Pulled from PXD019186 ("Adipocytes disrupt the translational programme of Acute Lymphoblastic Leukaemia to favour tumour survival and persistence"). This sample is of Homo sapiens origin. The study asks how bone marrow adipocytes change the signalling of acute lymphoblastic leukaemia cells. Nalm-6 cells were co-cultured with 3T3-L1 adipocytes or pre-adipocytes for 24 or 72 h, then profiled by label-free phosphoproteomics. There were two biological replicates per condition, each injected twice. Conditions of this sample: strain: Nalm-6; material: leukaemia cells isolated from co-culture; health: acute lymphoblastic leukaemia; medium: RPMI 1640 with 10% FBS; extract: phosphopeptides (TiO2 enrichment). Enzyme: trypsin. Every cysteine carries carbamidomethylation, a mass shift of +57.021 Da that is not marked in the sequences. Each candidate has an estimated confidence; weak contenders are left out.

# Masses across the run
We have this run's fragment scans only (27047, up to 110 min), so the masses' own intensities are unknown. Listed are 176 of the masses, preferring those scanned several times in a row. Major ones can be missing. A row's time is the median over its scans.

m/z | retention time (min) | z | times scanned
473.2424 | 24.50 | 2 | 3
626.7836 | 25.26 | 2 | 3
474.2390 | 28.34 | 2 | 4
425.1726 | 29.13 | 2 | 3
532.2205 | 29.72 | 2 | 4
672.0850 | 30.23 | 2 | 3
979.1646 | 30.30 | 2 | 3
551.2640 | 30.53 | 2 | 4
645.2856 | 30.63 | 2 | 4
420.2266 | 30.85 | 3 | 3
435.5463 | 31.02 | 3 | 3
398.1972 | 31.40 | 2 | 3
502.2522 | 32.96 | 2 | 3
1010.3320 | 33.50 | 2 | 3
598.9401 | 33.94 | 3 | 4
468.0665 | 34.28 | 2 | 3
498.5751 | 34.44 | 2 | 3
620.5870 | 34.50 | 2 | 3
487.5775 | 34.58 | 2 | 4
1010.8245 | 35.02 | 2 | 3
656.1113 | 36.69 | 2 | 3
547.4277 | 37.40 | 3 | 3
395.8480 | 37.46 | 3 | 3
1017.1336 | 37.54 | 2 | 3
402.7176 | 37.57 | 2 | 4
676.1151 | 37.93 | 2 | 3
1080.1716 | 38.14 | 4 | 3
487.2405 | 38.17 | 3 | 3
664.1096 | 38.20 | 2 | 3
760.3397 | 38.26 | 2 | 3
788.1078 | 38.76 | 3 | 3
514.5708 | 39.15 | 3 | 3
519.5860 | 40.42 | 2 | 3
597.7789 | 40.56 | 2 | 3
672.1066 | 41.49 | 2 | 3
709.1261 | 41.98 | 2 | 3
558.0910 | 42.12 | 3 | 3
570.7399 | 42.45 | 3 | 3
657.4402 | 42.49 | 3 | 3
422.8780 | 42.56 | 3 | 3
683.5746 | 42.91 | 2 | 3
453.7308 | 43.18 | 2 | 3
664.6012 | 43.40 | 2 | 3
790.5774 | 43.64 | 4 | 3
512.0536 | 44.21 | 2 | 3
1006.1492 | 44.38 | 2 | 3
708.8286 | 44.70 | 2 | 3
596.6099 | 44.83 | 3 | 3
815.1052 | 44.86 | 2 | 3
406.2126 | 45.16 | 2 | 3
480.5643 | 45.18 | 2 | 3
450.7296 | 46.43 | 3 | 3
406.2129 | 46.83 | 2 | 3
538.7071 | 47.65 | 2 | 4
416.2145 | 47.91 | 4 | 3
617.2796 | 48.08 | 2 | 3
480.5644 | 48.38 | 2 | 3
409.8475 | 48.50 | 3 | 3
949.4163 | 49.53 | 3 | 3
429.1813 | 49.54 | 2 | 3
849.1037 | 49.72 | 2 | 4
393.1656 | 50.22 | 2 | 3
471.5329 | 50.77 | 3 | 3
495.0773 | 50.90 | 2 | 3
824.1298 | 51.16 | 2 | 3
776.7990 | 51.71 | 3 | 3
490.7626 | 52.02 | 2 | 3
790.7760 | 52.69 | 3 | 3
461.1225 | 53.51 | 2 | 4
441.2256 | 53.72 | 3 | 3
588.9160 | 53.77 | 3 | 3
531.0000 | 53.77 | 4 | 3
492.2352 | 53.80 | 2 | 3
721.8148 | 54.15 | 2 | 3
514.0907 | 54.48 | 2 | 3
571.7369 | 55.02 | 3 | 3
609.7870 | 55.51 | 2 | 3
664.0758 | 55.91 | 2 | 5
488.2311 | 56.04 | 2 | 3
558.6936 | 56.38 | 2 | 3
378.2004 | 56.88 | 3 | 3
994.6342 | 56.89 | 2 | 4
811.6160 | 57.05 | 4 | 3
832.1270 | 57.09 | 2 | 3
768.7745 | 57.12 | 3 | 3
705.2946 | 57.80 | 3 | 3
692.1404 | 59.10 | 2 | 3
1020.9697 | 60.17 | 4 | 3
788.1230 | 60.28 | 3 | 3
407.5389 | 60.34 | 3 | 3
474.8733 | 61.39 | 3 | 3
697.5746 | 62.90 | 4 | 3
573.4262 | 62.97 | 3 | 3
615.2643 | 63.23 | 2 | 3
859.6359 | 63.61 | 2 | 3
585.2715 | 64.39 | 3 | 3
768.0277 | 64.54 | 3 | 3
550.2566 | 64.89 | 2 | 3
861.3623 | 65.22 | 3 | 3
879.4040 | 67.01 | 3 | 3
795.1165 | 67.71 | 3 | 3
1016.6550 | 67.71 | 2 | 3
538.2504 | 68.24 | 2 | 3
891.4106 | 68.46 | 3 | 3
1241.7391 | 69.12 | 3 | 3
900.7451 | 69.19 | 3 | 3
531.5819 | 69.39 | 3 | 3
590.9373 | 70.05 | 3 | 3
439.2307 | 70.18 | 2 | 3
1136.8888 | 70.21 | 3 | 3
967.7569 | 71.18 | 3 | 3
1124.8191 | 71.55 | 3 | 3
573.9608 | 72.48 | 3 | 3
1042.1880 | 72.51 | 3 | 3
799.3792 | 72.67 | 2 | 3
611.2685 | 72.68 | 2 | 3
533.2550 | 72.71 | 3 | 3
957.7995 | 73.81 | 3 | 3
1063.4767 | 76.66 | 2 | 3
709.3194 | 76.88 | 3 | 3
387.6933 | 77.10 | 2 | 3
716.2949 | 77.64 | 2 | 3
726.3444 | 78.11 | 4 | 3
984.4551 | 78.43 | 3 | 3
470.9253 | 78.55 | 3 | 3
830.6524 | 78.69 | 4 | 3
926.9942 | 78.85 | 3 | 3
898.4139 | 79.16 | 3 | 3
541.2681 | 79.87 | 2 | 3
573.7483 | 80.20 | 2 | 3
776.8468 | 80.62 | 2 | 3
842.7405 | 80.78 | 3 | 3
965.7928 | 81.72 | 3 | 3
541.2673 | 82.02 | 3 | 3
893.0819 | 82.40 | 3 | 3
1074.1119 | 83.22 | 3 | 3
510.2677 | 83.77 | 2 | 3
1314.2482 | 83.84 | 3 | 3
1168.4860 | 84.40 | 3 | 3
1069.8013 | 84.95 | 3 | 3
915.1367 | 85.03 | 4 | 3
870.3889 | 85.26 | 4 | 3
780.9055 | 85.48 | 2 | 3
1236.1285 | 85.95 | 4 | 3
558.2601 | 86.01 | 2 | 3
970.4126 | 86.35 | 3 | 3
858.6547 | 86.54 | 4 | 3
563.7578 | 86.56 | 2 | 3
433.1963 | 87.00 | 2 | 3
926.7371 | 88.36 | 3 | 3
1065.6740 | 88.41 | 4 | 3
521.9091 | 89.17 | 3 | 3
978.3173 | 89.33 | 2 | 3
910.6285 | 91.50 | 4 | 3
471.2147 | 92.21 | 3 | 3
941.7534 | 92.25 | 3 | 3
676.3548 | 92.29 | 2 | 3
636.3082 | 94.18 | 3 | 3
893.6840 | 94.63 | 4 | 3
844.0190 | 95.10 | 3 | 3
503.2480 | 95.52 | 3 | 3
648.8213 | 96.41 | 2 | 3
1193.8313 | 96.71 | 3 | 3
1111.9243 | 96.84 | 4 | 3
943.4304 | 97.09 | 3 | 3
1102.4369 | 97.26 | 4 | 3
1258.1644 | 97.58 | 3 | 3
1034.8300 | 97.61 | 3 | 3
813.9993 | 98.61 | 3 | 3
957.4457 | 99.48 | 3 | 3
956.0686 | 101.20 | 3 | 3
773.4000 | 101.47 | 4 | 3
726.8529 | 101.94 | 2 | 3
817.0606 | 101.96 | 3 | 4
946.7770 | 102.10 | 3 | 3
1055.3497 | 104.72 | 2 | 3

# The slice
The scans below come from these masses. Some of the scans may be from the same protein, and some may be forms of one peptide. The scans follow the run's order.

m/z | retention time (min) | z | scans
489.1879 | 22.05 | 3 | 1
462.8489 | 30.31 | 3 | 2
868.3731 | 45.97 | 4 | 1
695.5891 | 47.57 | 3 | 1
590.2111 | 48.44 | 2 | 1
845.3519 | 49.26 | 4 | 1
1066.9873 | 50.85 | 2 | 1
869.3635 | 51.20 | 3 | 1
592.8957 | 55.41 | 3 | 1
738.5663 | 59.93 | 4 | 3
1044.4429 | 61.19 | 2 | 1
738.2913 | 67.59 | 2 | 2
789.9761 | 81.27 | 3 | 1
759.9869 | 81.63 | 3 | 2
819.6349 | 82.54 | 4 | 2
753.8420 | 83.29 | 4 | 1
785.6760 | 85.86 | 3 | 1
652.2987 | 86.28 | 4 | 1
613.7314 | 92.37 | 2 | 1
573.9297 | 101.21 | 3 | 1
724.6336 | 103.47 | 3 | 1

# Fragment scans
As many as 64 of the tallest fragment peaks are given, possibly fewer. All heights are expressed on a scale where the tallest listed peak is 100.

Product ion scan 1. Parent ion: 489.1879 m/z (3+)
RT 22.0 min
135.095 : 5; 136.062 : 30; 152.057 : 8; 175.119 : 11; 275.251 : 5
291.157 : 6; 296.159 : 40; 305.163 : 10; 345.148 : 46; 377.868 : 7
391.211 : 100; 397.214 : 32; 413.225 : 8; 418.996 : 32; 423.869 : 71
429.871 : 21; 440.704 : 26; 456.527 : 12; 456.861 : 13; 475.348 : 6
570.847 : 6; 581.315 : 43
Assignments: 175.119 [y1] | 291.157 [y5^2] | 413.225 [y3] | 456.527 [prec-98^3] | 456.861 [prec-98^3 iso1] | 581.315 [y5]
Likeliest peptide: S[Phospho]RS[Phospho]RAS[Phospho]PATHR
Reliability: uncertain, 45%
Close rivals: none

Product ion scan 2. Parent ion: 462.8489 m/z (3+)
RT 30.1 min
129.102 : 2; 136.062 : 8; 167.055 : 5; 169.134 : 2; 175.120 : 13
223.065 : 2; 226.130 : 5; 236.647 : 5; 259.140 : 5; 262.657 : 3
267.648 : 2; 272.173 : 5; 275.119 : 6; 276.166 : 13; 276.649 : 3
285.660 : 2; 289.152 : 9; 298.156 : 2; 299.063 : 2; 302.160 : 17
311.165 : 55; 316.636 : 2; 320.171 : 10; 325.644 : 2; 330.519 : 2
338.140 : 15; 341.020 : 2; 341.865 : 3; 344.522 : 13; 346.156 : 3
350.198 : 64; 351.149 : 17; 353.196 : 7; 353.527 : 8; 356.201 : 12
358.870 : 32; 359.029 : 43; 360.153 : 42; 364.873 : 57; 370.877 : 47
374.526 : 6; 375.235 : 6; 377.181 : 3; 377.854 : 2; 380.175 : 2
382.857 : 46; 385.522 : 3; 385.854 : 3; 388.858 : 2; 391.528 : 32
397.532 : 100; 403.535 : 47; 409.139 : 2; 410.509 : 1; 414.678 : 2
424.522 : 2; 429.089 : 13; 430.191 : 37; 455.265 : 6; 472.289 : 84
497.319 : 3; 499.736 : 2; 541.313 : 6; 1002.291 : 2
Assignments: 175.120 [y1] | 226.130 [b2-98] | 236.647 [y4^2] | 259.140 [y2-17] | 275.119 [b4-98^2] | 276.166 [y2] | 325.644 [b5-98^2] | 375.235 [y3] | 409.139 [b6-98^2] | 430.191 [prec-98^3] | 455.265 [y4-17] | 472.289 [y4] | 541.313 [y5-98]
Likeliest peptide: S[Phospho]RS[Phospho]RTS[Phospho]PVTR
Reliability: favoured, 70%
Close rivals: S[Phospho]RSRT[Phospho]S[Phospho]PVTR [outside chance, 20%]; SRS[Phospho]RT[Phospho]S[Phospho]PVTR [outside chance, 5%]
These differ only in where the modification sits.

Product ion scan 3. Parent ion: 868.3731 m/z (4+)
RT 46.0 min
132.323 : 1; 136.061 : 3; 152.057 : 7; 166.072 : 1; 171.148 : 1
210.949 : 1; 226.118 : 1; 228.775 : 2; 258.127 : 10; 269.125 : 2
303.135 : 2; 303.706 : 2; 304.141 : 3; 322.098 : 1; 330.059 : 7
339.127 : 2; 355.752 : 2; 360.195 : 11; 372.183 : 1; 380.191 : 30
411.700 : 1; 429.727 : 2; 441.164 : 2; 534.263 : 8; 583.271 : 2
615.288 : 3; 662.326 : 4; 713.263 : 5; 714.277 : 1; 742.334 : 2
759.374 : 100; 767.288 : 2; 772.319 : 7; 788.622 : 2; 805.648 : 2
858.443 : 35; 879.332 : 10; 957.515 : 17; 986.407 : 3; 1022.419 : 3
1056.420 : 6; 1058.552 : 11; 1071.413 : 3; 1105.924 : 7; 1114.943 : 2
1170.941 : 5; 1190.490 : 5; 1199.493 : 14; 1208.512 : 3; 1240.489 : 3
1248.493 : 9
Assignments: 226.118 [int(PQ)] | 269.125 [int(GPN)] | 380.191 [y7^2] | 429.727 [y8^2] | 534.263 [y5] | 615.288 [b6-98] | 662.326 [y6] | 713.263 [b6] | 714.277 [b20^3] | 759.374 [y7] | 858.443 [y8] | 879.332 [b8-98] | 957.515 [y9] | 986.407 [b19-98^2] | 1058.552 [y10] | 1105.924 [b21-17^2] | 1208.512 [b24-98^2] | 1248.493 [b24-18^2]
Likeliest peptide: SSSQRS[Phospho]PS[Phospho]PGPNHTSNSSNASNATVVPQNSSAR
Reliability: outside chance, 25%
Close rivals: S[Phospho]SSQRSPS[Phospho]PGPNHTSNSSNASNATVVPQNSSAR [outside chance, 15%]; SS[Phospho]SQRSPS[Phospho]PGPNHTSNSSNASNATVVPQNSSAR [outside chance, 10%]; SSS[Phospho]QRSPS[Phospho]PGPNHTSNSSNASNATVVPQNSSAR [outside chance, 10%]
These differ only in where the modification sits.

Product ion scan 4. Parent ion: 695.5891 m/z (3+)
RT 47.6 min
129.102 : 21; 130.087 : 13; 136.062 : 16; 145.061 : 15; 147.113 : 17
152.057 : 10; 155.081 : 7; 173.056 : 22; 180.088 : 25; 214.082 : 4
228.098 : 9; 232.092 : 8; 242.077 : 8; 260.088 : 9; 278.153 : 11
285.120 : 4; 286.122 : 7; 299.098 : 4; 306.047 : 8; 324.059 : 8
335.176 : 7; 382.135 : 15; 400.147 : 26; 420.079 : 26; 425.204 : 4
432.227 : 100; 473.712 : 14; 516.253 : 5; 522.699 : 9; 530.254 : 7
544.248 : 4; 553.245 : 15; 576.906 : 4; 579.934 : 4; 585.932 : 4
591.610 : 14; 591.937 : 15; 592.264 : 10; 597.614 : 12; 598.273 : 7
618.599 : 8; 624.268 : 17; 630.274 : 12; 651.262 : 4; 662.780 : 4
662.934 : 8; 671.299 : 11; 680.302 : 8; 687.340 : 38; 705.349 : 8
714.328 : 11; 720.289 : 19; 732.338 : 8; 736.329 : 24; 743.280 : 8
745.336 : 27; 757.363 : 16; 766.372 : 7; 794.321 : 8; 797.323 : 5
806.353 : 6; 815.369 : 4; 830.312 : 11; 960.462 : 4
Assignments: 129.102 [y1-18] | 130.087 [y1-17] | 145.061 [a2] | 147.113 [y1] | 155.081 [int(PG)] | 173.056 [b2] | 232.092 [a3] | 242.077 [b3-18] | 260.088 [b3] | 278.153 [y2] | 286.122 [int(PGM)] | 299.098 [b4-18] | 335.176 [y3] | 400.147 [b5-98] | 432.227 [y4] | 522.699 [b10-98^2] | 651.262 [b13-98^2] | 662.934 [prec-98^3] | 732.338 [y8-98] | 743.280 [y7] | 745.336 [y14-98^2] | 794.321 [y14^2] | 830.312 [y8]
Likeliest peptide: DGSGT[Phospho]PSRHS[Phospho]LSGSS[Phospho]PGMK
Reliability: uncertain, 40%
Close rivals: DGSGT[Phospho]PS[Phospho]RHSLSGSS[Phospho]PGMK [outside chance, 20%]; DGS[Phospho]GTPSRHS[Phospho]LSGSS[Phospho]PGMK [outside chance, 10%]; DGSGT[Phospho]PSRHS[Phospho]LSGS[Phospho]SPGMK [outside chance, 10%]
These differ only in where the modification sits.

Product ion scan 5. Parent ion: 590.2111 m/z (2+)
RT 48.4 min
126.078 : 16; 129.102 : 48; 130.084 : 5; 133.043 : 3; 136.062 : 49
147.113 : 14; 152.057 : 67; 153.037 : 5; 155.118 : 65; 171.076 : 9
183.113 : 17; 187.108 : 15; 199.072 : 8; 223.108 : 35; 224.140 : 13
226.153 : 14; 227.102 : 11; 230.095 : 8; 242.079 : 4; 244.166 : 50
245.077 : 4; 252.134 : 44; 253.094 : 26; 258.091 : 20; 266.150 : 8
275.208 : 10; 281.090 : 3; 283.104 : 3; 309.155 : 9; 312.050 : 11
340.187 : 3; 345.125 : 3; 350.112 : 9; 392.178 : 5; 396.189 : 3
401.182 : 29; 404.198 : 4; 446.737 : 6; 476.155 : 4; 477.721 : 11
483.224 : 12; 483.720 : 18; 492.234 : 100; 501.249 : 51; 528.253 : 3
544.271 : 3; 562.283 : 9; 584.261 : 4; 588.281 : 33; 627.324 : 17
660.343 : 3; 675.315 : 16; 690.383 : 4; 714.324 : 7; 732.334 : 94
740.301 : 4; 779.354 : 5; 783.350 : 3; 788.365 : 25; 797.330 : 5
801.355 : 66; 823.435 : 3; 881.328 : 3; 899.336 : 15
Assignments: 129.102 [y1-18] | 133.043 [immonium C(cam)] | 147.113 [y1] | 183.113 [b2-98] | 226.153 [y2-18] | 244.166 [y2] | 253.094 [a2] | 281.090 [b2] | 345.125 [int(SPC)] | 350.112 [b3-98] | 401.182 [y8-98^2] | 404.198 [y3] | 501.249 [y4] | 588.281 [y5] | 675.315 [y6] | 714.324 [y7-18] | 732.334 [y7] | 801.355 [y8-98] | 881.328 [y8-18] | 899.336 [y8]
Likeliest peptide: S[Phospho]LS[Phospho]GSSPCPK
Reliability: secure, 99%
Close rivals: none

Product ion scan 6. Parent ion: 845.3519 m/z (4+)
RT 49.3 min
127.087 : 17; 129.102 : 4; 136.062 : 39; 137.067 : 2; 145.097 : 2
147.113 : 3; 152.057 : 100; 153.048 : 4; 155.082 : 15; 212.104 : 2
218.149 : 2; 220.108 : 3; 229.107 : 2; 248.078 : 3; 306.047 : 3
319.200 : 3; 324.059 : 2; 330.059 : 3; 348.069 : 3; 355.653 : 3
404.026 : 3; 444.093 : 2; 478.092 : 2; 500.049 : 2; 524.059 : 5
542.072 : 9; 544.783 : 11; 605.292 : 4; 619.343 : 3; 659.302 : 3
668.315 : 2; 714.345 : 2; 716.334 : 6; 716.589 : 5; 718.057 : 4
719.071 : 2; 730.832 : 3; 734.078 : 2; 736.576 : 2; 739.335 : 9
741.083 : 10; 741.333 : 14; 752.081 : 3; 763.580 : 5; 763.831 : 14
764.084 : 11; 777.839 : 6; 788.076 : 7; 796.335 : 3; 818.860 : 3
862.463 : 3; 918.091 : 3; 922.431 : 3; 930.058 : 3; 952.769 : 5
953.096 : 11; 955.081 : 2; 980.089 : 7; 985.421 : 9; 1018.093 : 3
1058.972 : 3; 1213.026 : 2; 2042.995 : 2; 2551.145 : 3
Assignments: 129.102 [y1-18] | 147.113 [y1] | 155.082 [b2-98] | 212.104 [b3-98] | 218.149 [y2] | 319.200 [y3] | 544.783 [y10^2] | 619.343 [y6] | 659.302 [y12-18^2] | 668.315 [y12^2] | 818.860 [y15^2] | 862.463 [y8] | 930.058 [y26^3]
Likeliest peptide: AT[Phospho]GPPSQNSNIGTGRGS[Phospho]EGDCSPEDKNSVTAK
Reliability: outside chance, 15%
Close rivals: AT[Phospho]GPPSQNS[Phospho]NIGTGRGSEGDCSPEDKNSVTAK [outside chance, 10%]; ATGPPS[Phospho]QNSNIGTGRGS[Phospho]EGDCSPEDKNSVTAK [outside chance, 10%]; ATGPPSQNS[Phospho]NIGTGRGS[Phospho]EGDCSPEDKNSVTAK [outside chance, 10%]
These differ only in where the modification sits.

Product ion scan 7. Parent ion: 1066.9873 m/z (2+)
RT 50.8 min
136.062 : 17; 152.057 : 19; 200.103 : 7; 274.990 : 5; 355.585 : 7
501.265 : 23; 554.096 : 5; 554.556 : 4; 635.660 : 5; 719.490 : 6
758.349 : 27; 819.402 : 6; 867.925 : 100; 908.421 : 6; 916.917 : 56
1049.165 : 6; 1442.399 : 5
Assignments: 200.103 [b2] | 501.265 [y4] | 758.349 [y6] | 819.402 [y16-98^2] | 867.925 [y17-98^2] | 908.421 [y17-17^2] | 916.917 [y17^2]
Likeliest peptide: AQTPPGPSLSGSKS[Phospho]PCPQEK
Reliability: uncertain, 55%
Close rivals: AQTPPGPSLSGS[Phospho]KSPCPQEK [outside chance, 10%]; AQTPPGPSLS[Phospho]GSKSPCPQEK [outside chance, 10%]; AQTPPGPS[Phospho]LSGSKSPCPQEK [outside chance, 10%]
These differ only in where the modification sits.

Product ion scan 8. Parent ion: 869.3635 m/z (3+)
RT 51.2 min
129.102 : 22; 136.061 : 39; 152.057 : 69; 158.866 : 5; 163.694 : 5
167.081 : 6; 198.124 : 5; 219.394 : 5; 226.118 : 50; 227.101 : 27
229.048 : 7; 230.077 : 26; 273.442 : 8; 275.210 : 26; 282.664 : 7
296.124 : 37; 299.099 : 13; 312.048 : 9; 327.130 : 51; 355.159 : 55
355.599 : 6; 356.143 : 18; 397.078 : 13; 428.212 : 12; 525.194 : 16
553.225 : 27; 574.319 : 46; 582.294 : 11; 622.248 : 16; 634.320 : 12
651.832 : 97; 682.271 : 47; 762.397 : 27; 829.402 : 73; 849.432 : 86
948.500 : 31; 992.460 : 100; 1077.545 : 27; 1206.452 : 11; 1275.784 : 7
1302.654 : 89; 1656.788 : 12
Assignments: 129.102 [y1-18] | 198.124 [int(PQ-28)] | 226.118 [int(PQ)] | 227.101 [int(PE)] | 230.077 [b2] | 275.210 [y2] | 299.099 [b3-98] | 327.130 [int(PND)] | 355.159 [int(EPQ)] | 356.143 [int(PEE)] | 397.078 [b3] | 428.212 [int(PSDK)] | 525.194 [b5-98] | 553.225 [int(PEPND)] | 574.319 [y5] | 622.248 [b6-98] | 651.832 [y12^2] | 682.271 [int(PNDPEE)] | 762.397 [y7] | 829.402 [y15^2] | 849.432 [y8] | 948.500 [y9] | 992.460 [y18^2] | 1077.545 [y10] | 1206.452 [b11-98] | 1302.654 [y12]
Likeliest peptide: DNS[Phospho]PEPNDPEEPQEVSSTPSDKK
Reliability: secure, 99%
Close rivals: none

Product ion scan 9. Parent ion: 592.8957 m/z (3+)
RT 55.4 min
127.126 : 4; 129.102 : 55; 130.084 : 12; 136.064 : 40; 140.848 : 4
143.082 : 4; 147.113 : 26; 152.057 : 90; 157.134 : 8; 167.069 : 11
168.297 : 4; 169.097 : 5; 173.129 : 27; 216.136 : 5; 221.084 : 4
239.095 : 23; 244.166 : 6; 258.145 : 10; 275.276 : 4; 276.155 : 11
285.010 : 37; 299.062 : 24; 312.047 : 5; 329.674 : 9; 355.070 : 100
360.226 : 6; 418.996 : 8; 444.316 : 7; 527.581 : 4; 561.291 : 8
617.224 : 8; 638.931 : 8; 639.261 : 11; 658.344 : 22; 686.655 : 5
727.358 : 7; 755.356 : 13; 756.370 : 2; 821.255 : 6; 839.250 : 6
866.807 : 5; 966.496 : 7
Assignments: 129.102 [y1-18] | 130.084 [y1-17] | 147.113 [y1] | 258.145 [y2-18] | 276.155 [y2] | 329.674 [y6^2] | 561.291 [y5] | 617.224 [b12-98^2] | 658.344 [y6] | 727.358 [y7-98] | 821.255 [b8-18] | 839.250 [b8]
Likeliest peptide: SSGHS[Phospho]SSELS[Phospho]PDAVEK
Reliability: outside chance, 20%
Close rivals: SS[Phospho]GHSSSELS[Phospho]PDAVEK [outside chance, 20%]; SSGHSS[Phospho]SELS[Phospho]PDAVEK [outside chance, 20%]; S[Phospho]SGHSSSELS[Phospho]PDAVEK [outside chance, 15%]
These differ only in where the modification sits.

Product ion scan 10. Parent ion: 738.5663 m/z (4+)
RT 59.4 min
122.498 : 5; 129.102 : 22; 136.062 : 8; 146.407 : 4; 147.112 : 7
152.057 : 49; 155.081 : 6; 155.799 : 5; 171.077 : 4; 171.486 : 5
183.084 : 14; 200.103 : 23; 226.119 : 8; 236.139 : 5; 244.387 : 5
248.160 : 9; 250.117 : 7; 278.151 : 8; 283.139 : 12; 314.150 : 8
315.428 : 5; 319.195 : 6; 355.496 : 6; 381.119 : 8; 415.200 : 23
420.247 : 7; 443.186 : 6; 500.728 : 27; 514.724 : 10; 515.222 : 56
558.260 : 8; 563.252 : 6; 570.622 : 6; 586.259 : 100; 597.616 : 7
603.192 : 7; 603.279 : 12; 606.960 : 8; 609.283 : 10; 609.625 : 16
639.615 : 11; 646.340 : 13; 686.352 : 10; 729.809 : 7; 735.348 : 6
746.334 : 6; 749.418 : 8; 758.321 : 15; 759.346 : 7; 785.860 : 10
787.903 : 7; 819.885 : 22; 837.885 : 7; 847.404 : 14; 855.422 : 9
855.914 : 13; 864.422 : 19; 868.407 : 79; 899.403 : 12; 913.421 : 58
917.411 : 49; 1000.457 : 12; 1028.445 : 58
Assignments: 129.102 [y1-18] | 147.112 [y1] | 248.160 [y2] | 319.195 [y3] | 420.247 [y4] | 514.724 [b10-98^2] | 515.222 [b5] | 558.260 [a6] | 563.252 [b11-98^2] | 586.259 [b6] | 609.283 [y17^3] | 646.340 [y6] | 686.352 [y13-98^2] | 785.860 [y14^2] | 899.403 [b9-98] | 913.421 [y17^2] | 1028.445 [b10-98]
Likeliest peptide: RGEGDAPFS[Phospho]EPGTTSTQRPSS[Phospho]PETATK
Reliability: uncertain, 50%
Close rivals: RGEGDAPFS[Phospho]EPGTTS[Phospho]TQRPSSPETATK [outside chance, 15%]; RGEGDAPFS[Phospho]EPGTTSTQRPS[Phospho]SPETATK [outside chance, 10%]; RGEGDAPFS[Phospho]EPGTTST[Phospho]QRPSSPETATK [outside chance, 10%]
These differ only in where the modification sits.

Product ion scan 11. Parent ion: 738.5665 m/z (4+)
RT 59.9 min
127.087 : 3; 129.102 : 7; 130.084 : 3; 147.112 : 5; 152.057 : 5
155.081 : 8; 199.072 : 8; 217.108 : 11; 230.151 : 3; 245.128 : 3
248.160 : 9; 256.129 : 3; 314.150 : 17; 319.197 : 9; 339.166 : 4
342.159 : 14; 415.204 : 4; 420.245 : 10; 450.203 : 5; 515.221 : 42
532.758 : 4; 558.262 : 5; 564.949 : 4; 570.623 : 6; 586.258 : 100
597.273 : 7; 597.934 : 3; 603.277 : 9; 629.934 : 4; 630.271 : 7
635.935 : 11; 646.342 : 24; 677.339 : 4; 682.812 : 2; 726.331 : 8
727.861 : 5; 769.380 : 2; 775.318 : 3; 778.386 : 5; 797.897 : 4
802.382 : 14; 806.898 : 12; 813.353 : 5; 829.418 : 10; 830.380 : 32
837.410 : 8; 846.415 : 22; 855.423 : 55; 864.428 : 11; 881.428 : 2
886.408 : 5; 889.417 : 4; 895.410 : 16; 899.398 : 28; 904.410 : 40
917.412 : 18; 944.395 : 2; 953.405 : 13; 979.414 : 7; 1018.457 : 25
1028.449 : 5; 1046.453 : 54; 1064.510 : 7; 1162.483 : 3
Assignments: 127.087 [int(PG-28)] | 129.102 [y1-18] | 130.084 [y1-17] | 147.112 [y1] | 155.081 [int(PG)] | 230.151 [y2-18] | 245.128 [int(PF)] | 248.160 [y2] | 256.129 [int(PGT)] | 319.197 [y3] | 342.159 [b7^2] | 420.245 [y4] | 450.203 [b9-18^2] | 515.221 [b5] | 558.262 [a6] | 586.258 [b6] | 635.935 [y17^3] | 646.342 [y6] | 682.812 [y12-98^2] | 726.331 [y13-98^2] | 775.318 [y13^2] | 802.382 [a8] | 830.380 [b8] | 889.417 [a9] | 899.398 [b9-18] | 904.410 [y17-98^2] | 917.412 [b9] | 944.395 [y17-18^2] | 953.405 [y17^2] | 979.414 [y9-98] | 1018.457 [a10] | 1028.449 [b10-18] | 1046.453 [b10]
Likeliest peptide: RGEGDAPFSEPGTTSTQRPS[Phospho]S[Phospho]PETATK
Reliability: favoured, 75%
Close rivals: RGEGDAPFSEPGTTST[Phospho]QRPSS[Phospho]PETATK [outside chance, 15%]
These differ only in where the modification sits.

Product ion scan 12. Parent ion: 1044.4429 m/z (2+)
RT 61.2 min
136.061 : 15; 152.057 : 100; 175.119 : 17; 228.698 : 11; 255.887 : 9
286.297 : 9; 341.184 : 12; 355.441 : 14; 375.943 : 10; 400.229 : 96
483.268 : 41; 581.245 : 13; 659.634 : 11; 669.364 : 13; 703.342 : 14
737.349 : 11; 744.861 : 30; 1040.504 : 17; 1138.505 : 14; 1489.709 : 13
Assignments: 175.119 [y1] | 400.229 [y3] | 483.268 [y4-98] | 581.245 [y4] | 669.364 [y6-98] | 1040.504 [y9-98] | 1138.505 [y9]
Likeliest peptide: QGSITS[Phospho]PQANEQSVT[Phospho]PQR
Reliability: uncertain, 60%
Close rivals: QGSIT[Phospho]SPQANEQSVT[Phospho]PQR [outside chance, 15%]; QGS[Phospho]ITSPQANEQSVT[Phospho]PQR [outside chance, 15%]
These differ only in where the modification sits.

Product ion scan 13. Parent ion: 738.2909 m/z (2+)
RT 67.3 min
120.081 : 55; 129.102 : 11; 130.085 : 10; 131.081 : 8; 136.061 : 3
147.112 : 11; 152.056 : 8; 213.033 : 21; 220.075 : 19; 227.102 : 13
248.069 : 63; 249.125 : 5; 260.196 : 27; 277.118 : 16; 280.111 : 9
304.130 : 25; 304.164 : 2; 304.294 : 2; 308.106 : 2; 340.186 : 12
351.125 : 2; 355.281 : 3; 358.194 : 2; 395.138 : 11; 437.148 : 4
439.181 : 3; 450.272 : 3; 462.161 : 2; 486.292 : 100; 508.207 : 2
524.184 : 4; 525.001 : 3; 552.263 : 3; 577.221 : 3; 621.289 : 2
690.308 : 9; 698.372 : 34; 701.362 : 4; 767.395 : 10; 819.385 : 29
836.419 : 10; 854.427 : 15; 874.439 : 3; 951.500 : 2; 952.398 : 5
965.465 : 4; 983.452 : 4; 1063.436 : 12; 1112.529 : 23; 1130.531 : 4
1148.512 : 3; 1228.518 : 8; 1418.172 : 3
Assignments: 120.081 [immonium F] | 129.102 [y1-18] | 130.085 [y1-17] | 147.112 [y1] | 220.075 [a2] | 227.102 [int(PE)] | 248.069 [b2] | 249.125 [int(FE-28)] | 260.196 [y2] | 277.118 [int(FE)] | 280.111 [int(CF-28)] | 308.106 [int(CF)] | 340.186 [int(PEL)] | 395.138 [b3] | 437.148 [int(CFE)] | 439.181 [int(PDPE)] | 486.292 [y4] | 524.184 [b4] | 552.263 [int(PDPEL)] | 698.372 [y6] | 767.395 [y7-98] | 854.427 [y8-98] | 952.398 [y8] | 1063.436 [y9-18] | 1130.531 [y10-98] | 1228.518 [y10]
Likeliest peptide: SCFESS[Phospho]PDPELK
Reliability: probable, 95%
Close rivals: none

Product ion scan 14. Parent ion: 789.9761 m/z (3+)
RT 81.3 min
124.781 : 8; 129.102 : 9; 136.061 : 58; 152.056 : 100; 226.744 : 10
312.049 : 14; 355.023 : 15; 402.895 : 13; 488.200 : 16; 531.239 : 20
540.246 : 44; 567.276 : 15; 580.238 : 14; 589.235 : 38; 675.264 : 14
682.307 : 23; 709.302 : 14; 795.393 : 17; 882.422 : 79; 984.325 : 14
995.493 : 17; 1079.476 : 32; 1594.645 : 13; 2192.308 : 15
Assignments: 129.102 [y1-18] | 567.276 [y4] | 682.307 [y5] | 709.302 [b6] | 795.393 [y6] | 882.422 [y7] | 995.493 [y8]
Likeliest peptide: RTGS[Phospho]NIS[Phospho]GAS[Phospho]SDISLDEQYK
Reliability: outside chance, 25%
Close rivals: RTGS[Phospho]NIS[Phospho]GASS[Phospho]DISLDEQYK [outside chance, 15%]; RTGS[Phospho]NISGAS[Phospho]S[Phospho]DISLDEQYK [outside chance, 15%]; RT[Phospho]GSNIS[Phospho]GAS[Phospho]SDISLDEQYK [outside chance, 10%]
These differ only in where the modification sits.

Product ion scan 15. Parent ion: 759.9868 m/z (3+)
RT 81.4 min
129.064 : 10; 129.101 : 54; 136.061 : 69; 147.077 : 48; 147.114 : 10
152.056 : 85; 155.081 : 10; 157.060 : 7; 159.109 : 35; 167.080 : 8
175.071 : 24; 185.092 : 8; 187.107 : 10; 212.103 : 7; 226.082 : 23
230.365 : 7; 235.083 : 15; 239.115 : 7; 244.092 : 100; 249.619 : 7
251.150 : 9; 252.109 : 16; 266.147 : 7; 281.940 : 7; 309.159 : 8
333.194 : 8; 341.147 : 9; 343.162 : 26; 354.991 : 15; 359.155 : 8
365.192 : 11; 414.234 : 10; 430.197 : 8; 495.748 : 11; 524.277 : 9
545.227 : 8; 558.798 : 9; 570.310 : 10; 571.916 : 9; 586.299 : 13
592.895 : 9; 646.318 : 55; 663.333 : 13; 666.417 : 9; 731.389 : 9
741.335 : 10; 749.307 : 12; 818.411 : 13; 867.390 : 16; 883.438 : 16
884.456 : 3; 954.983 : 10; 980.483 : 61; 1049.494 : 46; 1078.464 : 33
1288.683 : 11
Assignments: 129.101 [y1-18] | 147.077 [a2] | 147.114 [y1] | 157.060 [b2-18] | 175.071 [b2] | 244.092 [b3-18] | 333.194 [y2] | 343.162 [b4-18] | 359.155 [int(SPSS)] | 430.197 [b5-18] | 586.299 [int(PSSWK)] | 646.318 [y5] | 883.438 [y8-98] | 980.483 [y9-98] | 1078.464 [y9]
Likeliest peptide: SSSVSPSSWKS[Phospho]PPAS[Phospho]PESWK
Reliability: uncertain, 40%
Close rivals: SSSVS[Phospho]PSSWKSPPAS[Phospho]PESWK [outside chance, 20%]; SSS[Phospho]VSPSSWKSPPAS[Phospho]PESWK [outside chance, 15%]
These differ only in where the modification sits.

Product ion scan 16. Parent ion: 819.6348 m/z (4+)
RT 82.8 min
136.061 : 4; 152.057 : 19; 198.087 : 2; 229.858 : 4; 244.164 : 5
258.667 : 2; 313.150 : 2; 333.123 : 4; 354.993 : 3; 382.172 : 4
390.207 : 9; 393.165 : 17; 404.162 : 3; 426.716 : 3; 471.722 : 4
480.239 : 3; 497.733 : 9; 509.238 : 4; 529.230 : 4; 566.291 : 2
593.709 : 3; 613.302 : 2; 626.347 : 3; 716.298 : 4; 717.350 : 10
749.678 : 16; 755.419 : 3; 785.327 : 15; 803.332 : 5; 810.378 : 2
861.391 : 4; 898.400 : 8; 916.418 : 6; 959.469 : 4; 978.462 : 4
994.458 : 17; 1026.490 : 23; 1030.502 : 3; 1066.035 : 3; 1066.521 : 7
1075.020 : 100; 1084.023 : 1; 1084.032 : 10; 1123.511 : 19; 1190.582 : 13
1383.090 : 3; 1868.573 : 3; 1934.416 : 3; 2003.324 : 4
Assignments: 313.150 [int(PSQ)] | 333.123 [b3] | 390.207 [y3] | 404.162 [b4] | 497.733 [y9^2] | 509.238 [int(PPAQD)] | 626.347 [int(PSQSLL)] | 716.298 [b7] | 749.678 [y20^3] | 785.327 [b8-18] | 803.332 [b8] | 810.378 [y7] | 861.391 [y15-17^2] | 898.400 [b9-18] | 916.418 [b9] | 994.458 [y9] | 1026.490 [y19-98^2] | 1075.020 [y20-98^2] | 1190.582 [y11]
Likeliest peptide: M[Oxidation]GQAPSQSLLPPAQDQPRS[Phospho]PVPSAFSDQSR
Reliability: probable, 90%
Close rivals: none

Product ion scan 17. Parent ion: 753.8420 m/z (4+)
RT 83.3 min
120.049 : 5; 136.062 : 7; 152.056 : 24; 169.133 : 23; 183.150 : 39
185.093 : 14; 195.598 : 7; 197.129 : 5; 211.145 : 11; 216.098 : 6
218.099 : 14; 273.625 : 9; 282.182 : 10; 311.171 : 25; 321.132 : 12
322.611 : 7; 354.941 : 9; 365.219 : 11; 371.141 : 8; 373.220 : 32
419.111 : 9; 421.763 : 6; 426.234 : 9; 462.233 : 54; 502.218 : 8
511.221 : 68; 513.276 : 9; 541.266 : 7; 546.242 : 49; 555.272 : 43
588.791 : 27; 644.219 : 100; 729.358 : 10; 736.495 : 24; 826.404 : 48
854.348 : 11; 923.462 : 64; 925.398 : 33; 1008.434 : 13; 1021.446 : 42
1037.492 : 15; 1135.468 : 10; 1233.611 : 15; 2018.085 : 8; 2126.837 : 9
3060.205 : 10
Assignments: 169.133 [int(PV-28)] | 183.150 [int(PL-28)] | 185.093 [int(PS)] | 197.129 [int(PV)] | 211.145 [int(PL)] | 216.098 [int(SQ)] | 273.625 [b6-98^2] | 282.182 [int(PLA)] | 311.171 [int(PVN)] | 321.132 [b4-98] | 322.611 [b6^2] | 371.141 [b7^2] | 373.220 [y3] | 419.111 [b4] | 426.234 [int(PLSQ)] | 462.233 [y9-98^2] | 502.218 [y9-18^2] | 511.221 [y9^2] | 513.276 [y5-98] | 546.242 [b6-98] | 644.219 [b6] | 729.358 [prec-98^4] | 826.404 [y8-98] | 854.348 [b8] | 923.462 [y9-98] | 925.398 [b9] | 1008.434 [b10-18] | 1021.446 [y9] | 1037.492 [y10-98] | 1135.468 [y10] | 1233.611 [y12-98]
Likeliest peptide: HGGS[Phospho]PQPLATTPLSQEPVNPPSEAS[Phospho]PTR
Reliability: probable, 85%
Close rivals: none

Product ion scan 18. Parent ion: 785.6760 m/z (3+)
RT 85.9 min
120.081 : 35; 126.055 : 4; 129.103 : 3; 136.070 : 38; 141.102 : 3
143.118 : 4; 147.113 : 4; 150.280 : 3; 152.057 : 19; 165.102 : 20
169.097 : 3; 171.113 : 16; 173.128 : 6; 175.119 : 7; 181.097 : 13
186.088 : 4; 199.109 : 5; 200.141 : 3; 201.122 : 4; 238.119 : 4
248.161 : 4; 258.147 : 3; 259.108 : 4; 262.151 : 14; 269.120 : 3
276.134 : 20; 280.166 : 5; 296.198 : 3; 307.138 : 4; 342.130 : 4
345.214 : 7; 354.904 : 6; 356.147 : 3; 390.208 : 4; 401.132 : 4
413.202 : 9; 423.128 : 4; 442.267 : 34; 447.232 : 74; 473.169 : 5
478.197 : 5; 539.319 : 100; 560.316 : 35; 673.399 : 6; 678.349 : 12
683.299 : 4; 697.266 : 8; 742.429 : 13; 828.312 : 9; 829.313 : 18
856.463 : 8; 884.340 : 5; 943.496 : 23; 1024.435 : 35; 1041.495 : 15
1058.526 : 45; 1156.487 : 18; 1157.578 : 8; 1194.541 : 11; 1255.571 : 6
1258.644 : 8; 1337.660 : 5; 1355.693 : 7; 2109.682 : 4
Assignments: 120.081 [immonium F] | 143.118 [int(LG-28)] | 171.113 [int(LG)] | 173.128 [int(TV-28)] | 175.119 [y1] | 181.097 [int(PT-18)] | 186.088 [int(GQ)] | 199.109 [int(PT)] | 201.122 [int(TV)] | 259.108 [b2-17] | 262.151 [y2] | 276.134 [b2] | 390.208 [y3] | 413.202 [int(PTVD)] | 447.232 [y4] | 478.197 [b4] | 560.316 [y5] | 673.399 [y6] | 678.349 [y13-98^2] | 742.429 [y7-98] | 856.463 [y8-98] | 884.340 [b8-18] | 943.496 [y9-98] | 1058.526 [y10-98] | 1255.571 [y11] | 1258.644 [y12-98] | 1355.693 [y13-98]
Likeliest peptide: FQSDSSSYPTVDSNS[Phospho]LLGQSR
Reliability: secure, 98%
Close rivals: none

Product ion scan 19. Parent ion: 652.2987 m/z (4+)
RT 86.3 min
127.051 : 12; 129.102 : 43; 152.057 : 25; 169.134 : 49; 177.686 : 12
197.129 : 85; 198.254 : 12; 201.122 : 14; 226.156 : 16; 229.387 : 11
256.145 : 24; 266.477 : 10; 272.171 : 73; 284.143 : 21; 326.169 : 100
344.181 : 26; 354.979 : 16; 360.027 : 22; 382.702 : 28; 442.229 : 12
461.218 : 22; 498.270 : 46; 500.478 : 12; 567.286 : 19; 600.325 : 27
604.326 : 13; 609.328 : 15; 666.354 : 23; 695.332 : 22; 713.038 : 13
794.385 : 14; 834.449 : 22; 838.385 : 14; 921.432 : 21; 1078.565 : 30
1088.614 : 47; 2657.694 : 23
Assignments: 226.156 [b2] | 272.171 [y2] | 284.143 [y5-98^2] | 461.218 [b9-98^2] | 498.270 [y4] | 567.286 [y5-98] | 666.354 [y6-98] | 695.332 [b7-98] | 794.385 [y13^2] | 834.449 [y8-98] | 921.432 [b9-98] | 1078.565 [y10-98]
Likeliest peptide: KPSPSES[Phospho]PEPWKPFPAVS[Phospho]PEPR
Reliability: uncertain, 40%
Close rivals: KPS[Phospho]PSESPEPWKPFPAVS[Phospho]PEPR [uncertain, 40%]; KPSPS[Phospho]ESPEPWKPFPAVS[Phospho]PEPR [outside chance, 10%]
These differ only in where the modification sits.

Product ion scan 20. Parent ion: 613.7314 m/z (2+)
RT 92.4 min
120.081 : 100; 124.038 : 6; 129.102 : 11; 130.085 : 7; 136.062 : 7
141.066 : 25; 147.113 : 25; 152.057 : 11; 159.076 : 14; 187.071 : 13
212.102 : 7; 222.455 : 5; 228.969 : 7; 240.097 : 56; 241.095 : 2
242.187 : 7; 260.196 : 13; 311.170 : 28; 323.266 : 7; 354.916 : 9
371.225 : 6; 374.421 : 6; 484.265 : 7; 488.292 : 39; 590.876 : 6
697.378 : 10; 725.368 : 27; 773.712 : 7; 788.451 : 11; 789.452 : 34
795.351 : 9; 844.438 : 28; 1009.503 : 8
Assignments: 120.081 [immonium F] | 129.102 [y1-18] | 130.085 [y1-17] | 147.113 [y1] | 159.076 [a2] | 187.071 [b2] | 242.187 [y2-18] | 260.196 [y2] | 488.292 [y4] | 795.351 [y7-98]
Likeliest peptide: GEFS[Phospho]AS[Phospho]PMLK
Reliability: secure, 99%
Close rivals: none

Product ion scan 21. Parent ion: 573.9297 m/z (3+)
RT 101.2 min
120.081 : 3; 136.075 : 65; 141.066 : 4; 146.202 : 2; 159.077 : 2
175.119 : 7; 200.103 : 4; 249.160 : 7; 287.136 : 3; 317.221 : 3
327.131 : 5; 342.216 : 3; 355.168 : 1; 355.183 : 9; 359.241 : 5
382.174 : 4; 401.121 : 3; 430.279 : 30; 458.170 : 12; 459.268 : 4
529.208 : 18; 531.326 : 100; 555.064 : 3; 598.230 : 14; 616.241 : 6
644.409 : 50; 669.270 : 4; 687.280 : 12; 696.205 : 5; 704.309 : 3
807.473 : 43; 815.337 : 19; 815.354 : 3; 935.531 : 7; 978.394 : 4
Assignments: 136.075 [immonium Y] | 141.066 [b2-98] | 159.077 [int(AS)] | 175.119 [y1] | 200.103 [int(AQ)] | 287.136 [int(SAQ)] | 327.131 [b4-98] | 342.216 [y3-17] | 359.241 [y3] | 430.279 [y4] | 458.170 [b5-98] | 459.268 [y8-18^2] | 529.208 [b6-98] | 531.326 [y5] | 616.241 [b7-98] | 644.409 [y6] | 687.280 [b8-98] | 696.205 [b7-18] | 807.473 [y7] | 815.337 [b9-98] | 935.531 [y8] | 978.394 [b10-98]
Likeliest peptide: AS[Phospho]GEMASAQYITAALR
Reliability: probable, 95%
Close rivals: none

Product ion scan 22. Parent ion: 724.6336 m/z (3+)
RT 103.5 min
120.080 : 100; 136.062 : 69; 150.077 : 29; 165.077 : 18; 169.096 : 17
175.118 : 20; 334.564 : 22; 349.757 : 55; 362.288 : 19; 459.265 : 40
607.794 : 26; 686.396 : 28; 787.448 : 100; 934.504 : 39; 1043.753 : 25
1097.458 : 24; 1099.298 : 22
Assignments: 120.080 [immonium F] | 175.118 [y1] | 459.265 [y4] | 686.396 [y6] | 787.448 [y7] | 934.504 [y8]
Likeliest peptide: KDSDTES[Phospho]S[Phospho]DLFTNLNLGR
Reliability: outside chance, 25%
Close rivals: KDS[Phospho]DTESS[Phospho]DLFTNLNLGR [outside chance, 15%]; KDS[Phospho]DTES[Phospho]SDLFTNLNLGR [outside chance, 15%]; KDSDT[Phospho]ESS[Phospho]DLFTNLNLGR [outside chance, 15%]
These differ only in where the modification sits.

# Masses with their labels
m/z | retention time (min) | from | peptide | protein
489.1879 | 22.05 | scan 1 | S[Phospho]RS[Phospho]RAS[Phospho]PATHR (only a guess) | SRRM2, if the peptide is right
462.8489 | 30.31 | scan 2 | S[Phospho]RS[Phospho]RTS[Phospho]PVTR (site uncertain) | SRRM2
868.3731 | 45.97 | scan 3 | SSSQRS[Phospho]PS[Phospho]PGPNHTSNSSNASNATVVPQNSSAR (only a guess) | WAC, if the peptide is right
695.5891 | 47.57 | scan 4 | DGSGT[Phospho]PSRHS[Phospho]LSGSS[Phospho]PGMK (only a guess) | SRRM2, if the peptide is right
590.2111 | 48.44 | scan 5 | S[Phospho]LS[Phospho]GSSPCPK | SRRM2
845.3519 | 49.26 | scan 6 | AT[Phospho]GPPSQNSNIGTGRGS[Phospho]EGDCSPEDKNSVTAK (only a guess) | GPATCH8, if the peptide is right
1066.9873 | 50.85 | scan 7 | AQTPPGPSLSGSKS[Phospho]PCPQEK (site uncertain) | SRRM2
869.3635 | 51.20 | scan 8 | DNS[Phospho]PEPNDPEEPQEVSSTPSDKK | SP110
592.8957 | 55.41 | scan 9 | SSGHS[Phospho]SSELS[Phospho]PDAVEK (only a guess) | SRRM2, if the peptide is right
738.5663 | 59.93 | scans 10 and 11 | RGEGDAPFSEPGTTSTQRPS[Phospho]S[Phospho]PETATK (site uncertain) | SRRM2
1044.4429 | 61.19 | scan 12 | QGSITS[Phospho]PQANEQSVT[Phospho]PQR (site uncertain) | SRRM2
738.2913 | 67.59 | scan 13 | SCFESS[Phospho]PDPELK | SRRM2
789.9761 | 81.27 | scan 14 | RTGS[Phospho]NIS[Phospho]GAS[Phospho]SDISLDEQYK (only a guess) | OSBP, if the peptide is right
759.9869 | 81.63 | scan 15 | SSSVSPSSWKS[Phospho]PPAS[Phospho]PESWK (only a guess) | CHAMP1, if the peptide is right
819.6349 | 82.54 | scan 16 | M[Oxidation]GQAPSQSLLPPAQDQPRS[Phospho]PVPSAFSDQSR | SRRM2
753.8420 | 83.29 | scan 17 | HGGS[Phospho]PQPLATTPLSQEPVNPPSEAS[Phospho]PTR | SRRM2
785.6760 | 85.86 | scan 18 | FQSDSSSYPTVDSNS[Phospho]LLGQSR | SRRM2
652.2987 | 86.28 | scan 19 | KPSPSES[Phospho]PEPWKPFPAVS[Phospho]PEPR (site uncertain) | CHAMP1
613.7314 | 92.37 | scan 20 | GEFS[Phospho]AS[Phospho]PMLK | SRRM2
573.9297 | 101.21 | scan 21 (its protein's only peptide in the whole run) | AS[Phospho]GEMASAQYITAALR | USP14 (rests on one peptide)
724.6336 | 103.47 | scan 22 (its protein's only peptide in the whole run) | KDSDTES[Phospho]S[Phospho]DLFTNLNLGR (only a guess) | ZNF330, if the peptide is right (rests on one peptide)

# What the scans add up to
- Scans 2, 5, 7, 10, 11, 12, 13, 16, 17, 18 and 20: 10 peptides of Serine/arginine repetitive matrix protein 2 (SRRM2, Q9UQ35). These scans cover residues 303-329, 374-401, 778-787, 852-869, 871-882, 1001-1020, 1119-1128, 1138-1158, 1982-1991 and 2431-2460 of its 2752 residues. Scans 1, 4 and 9 may belong here too.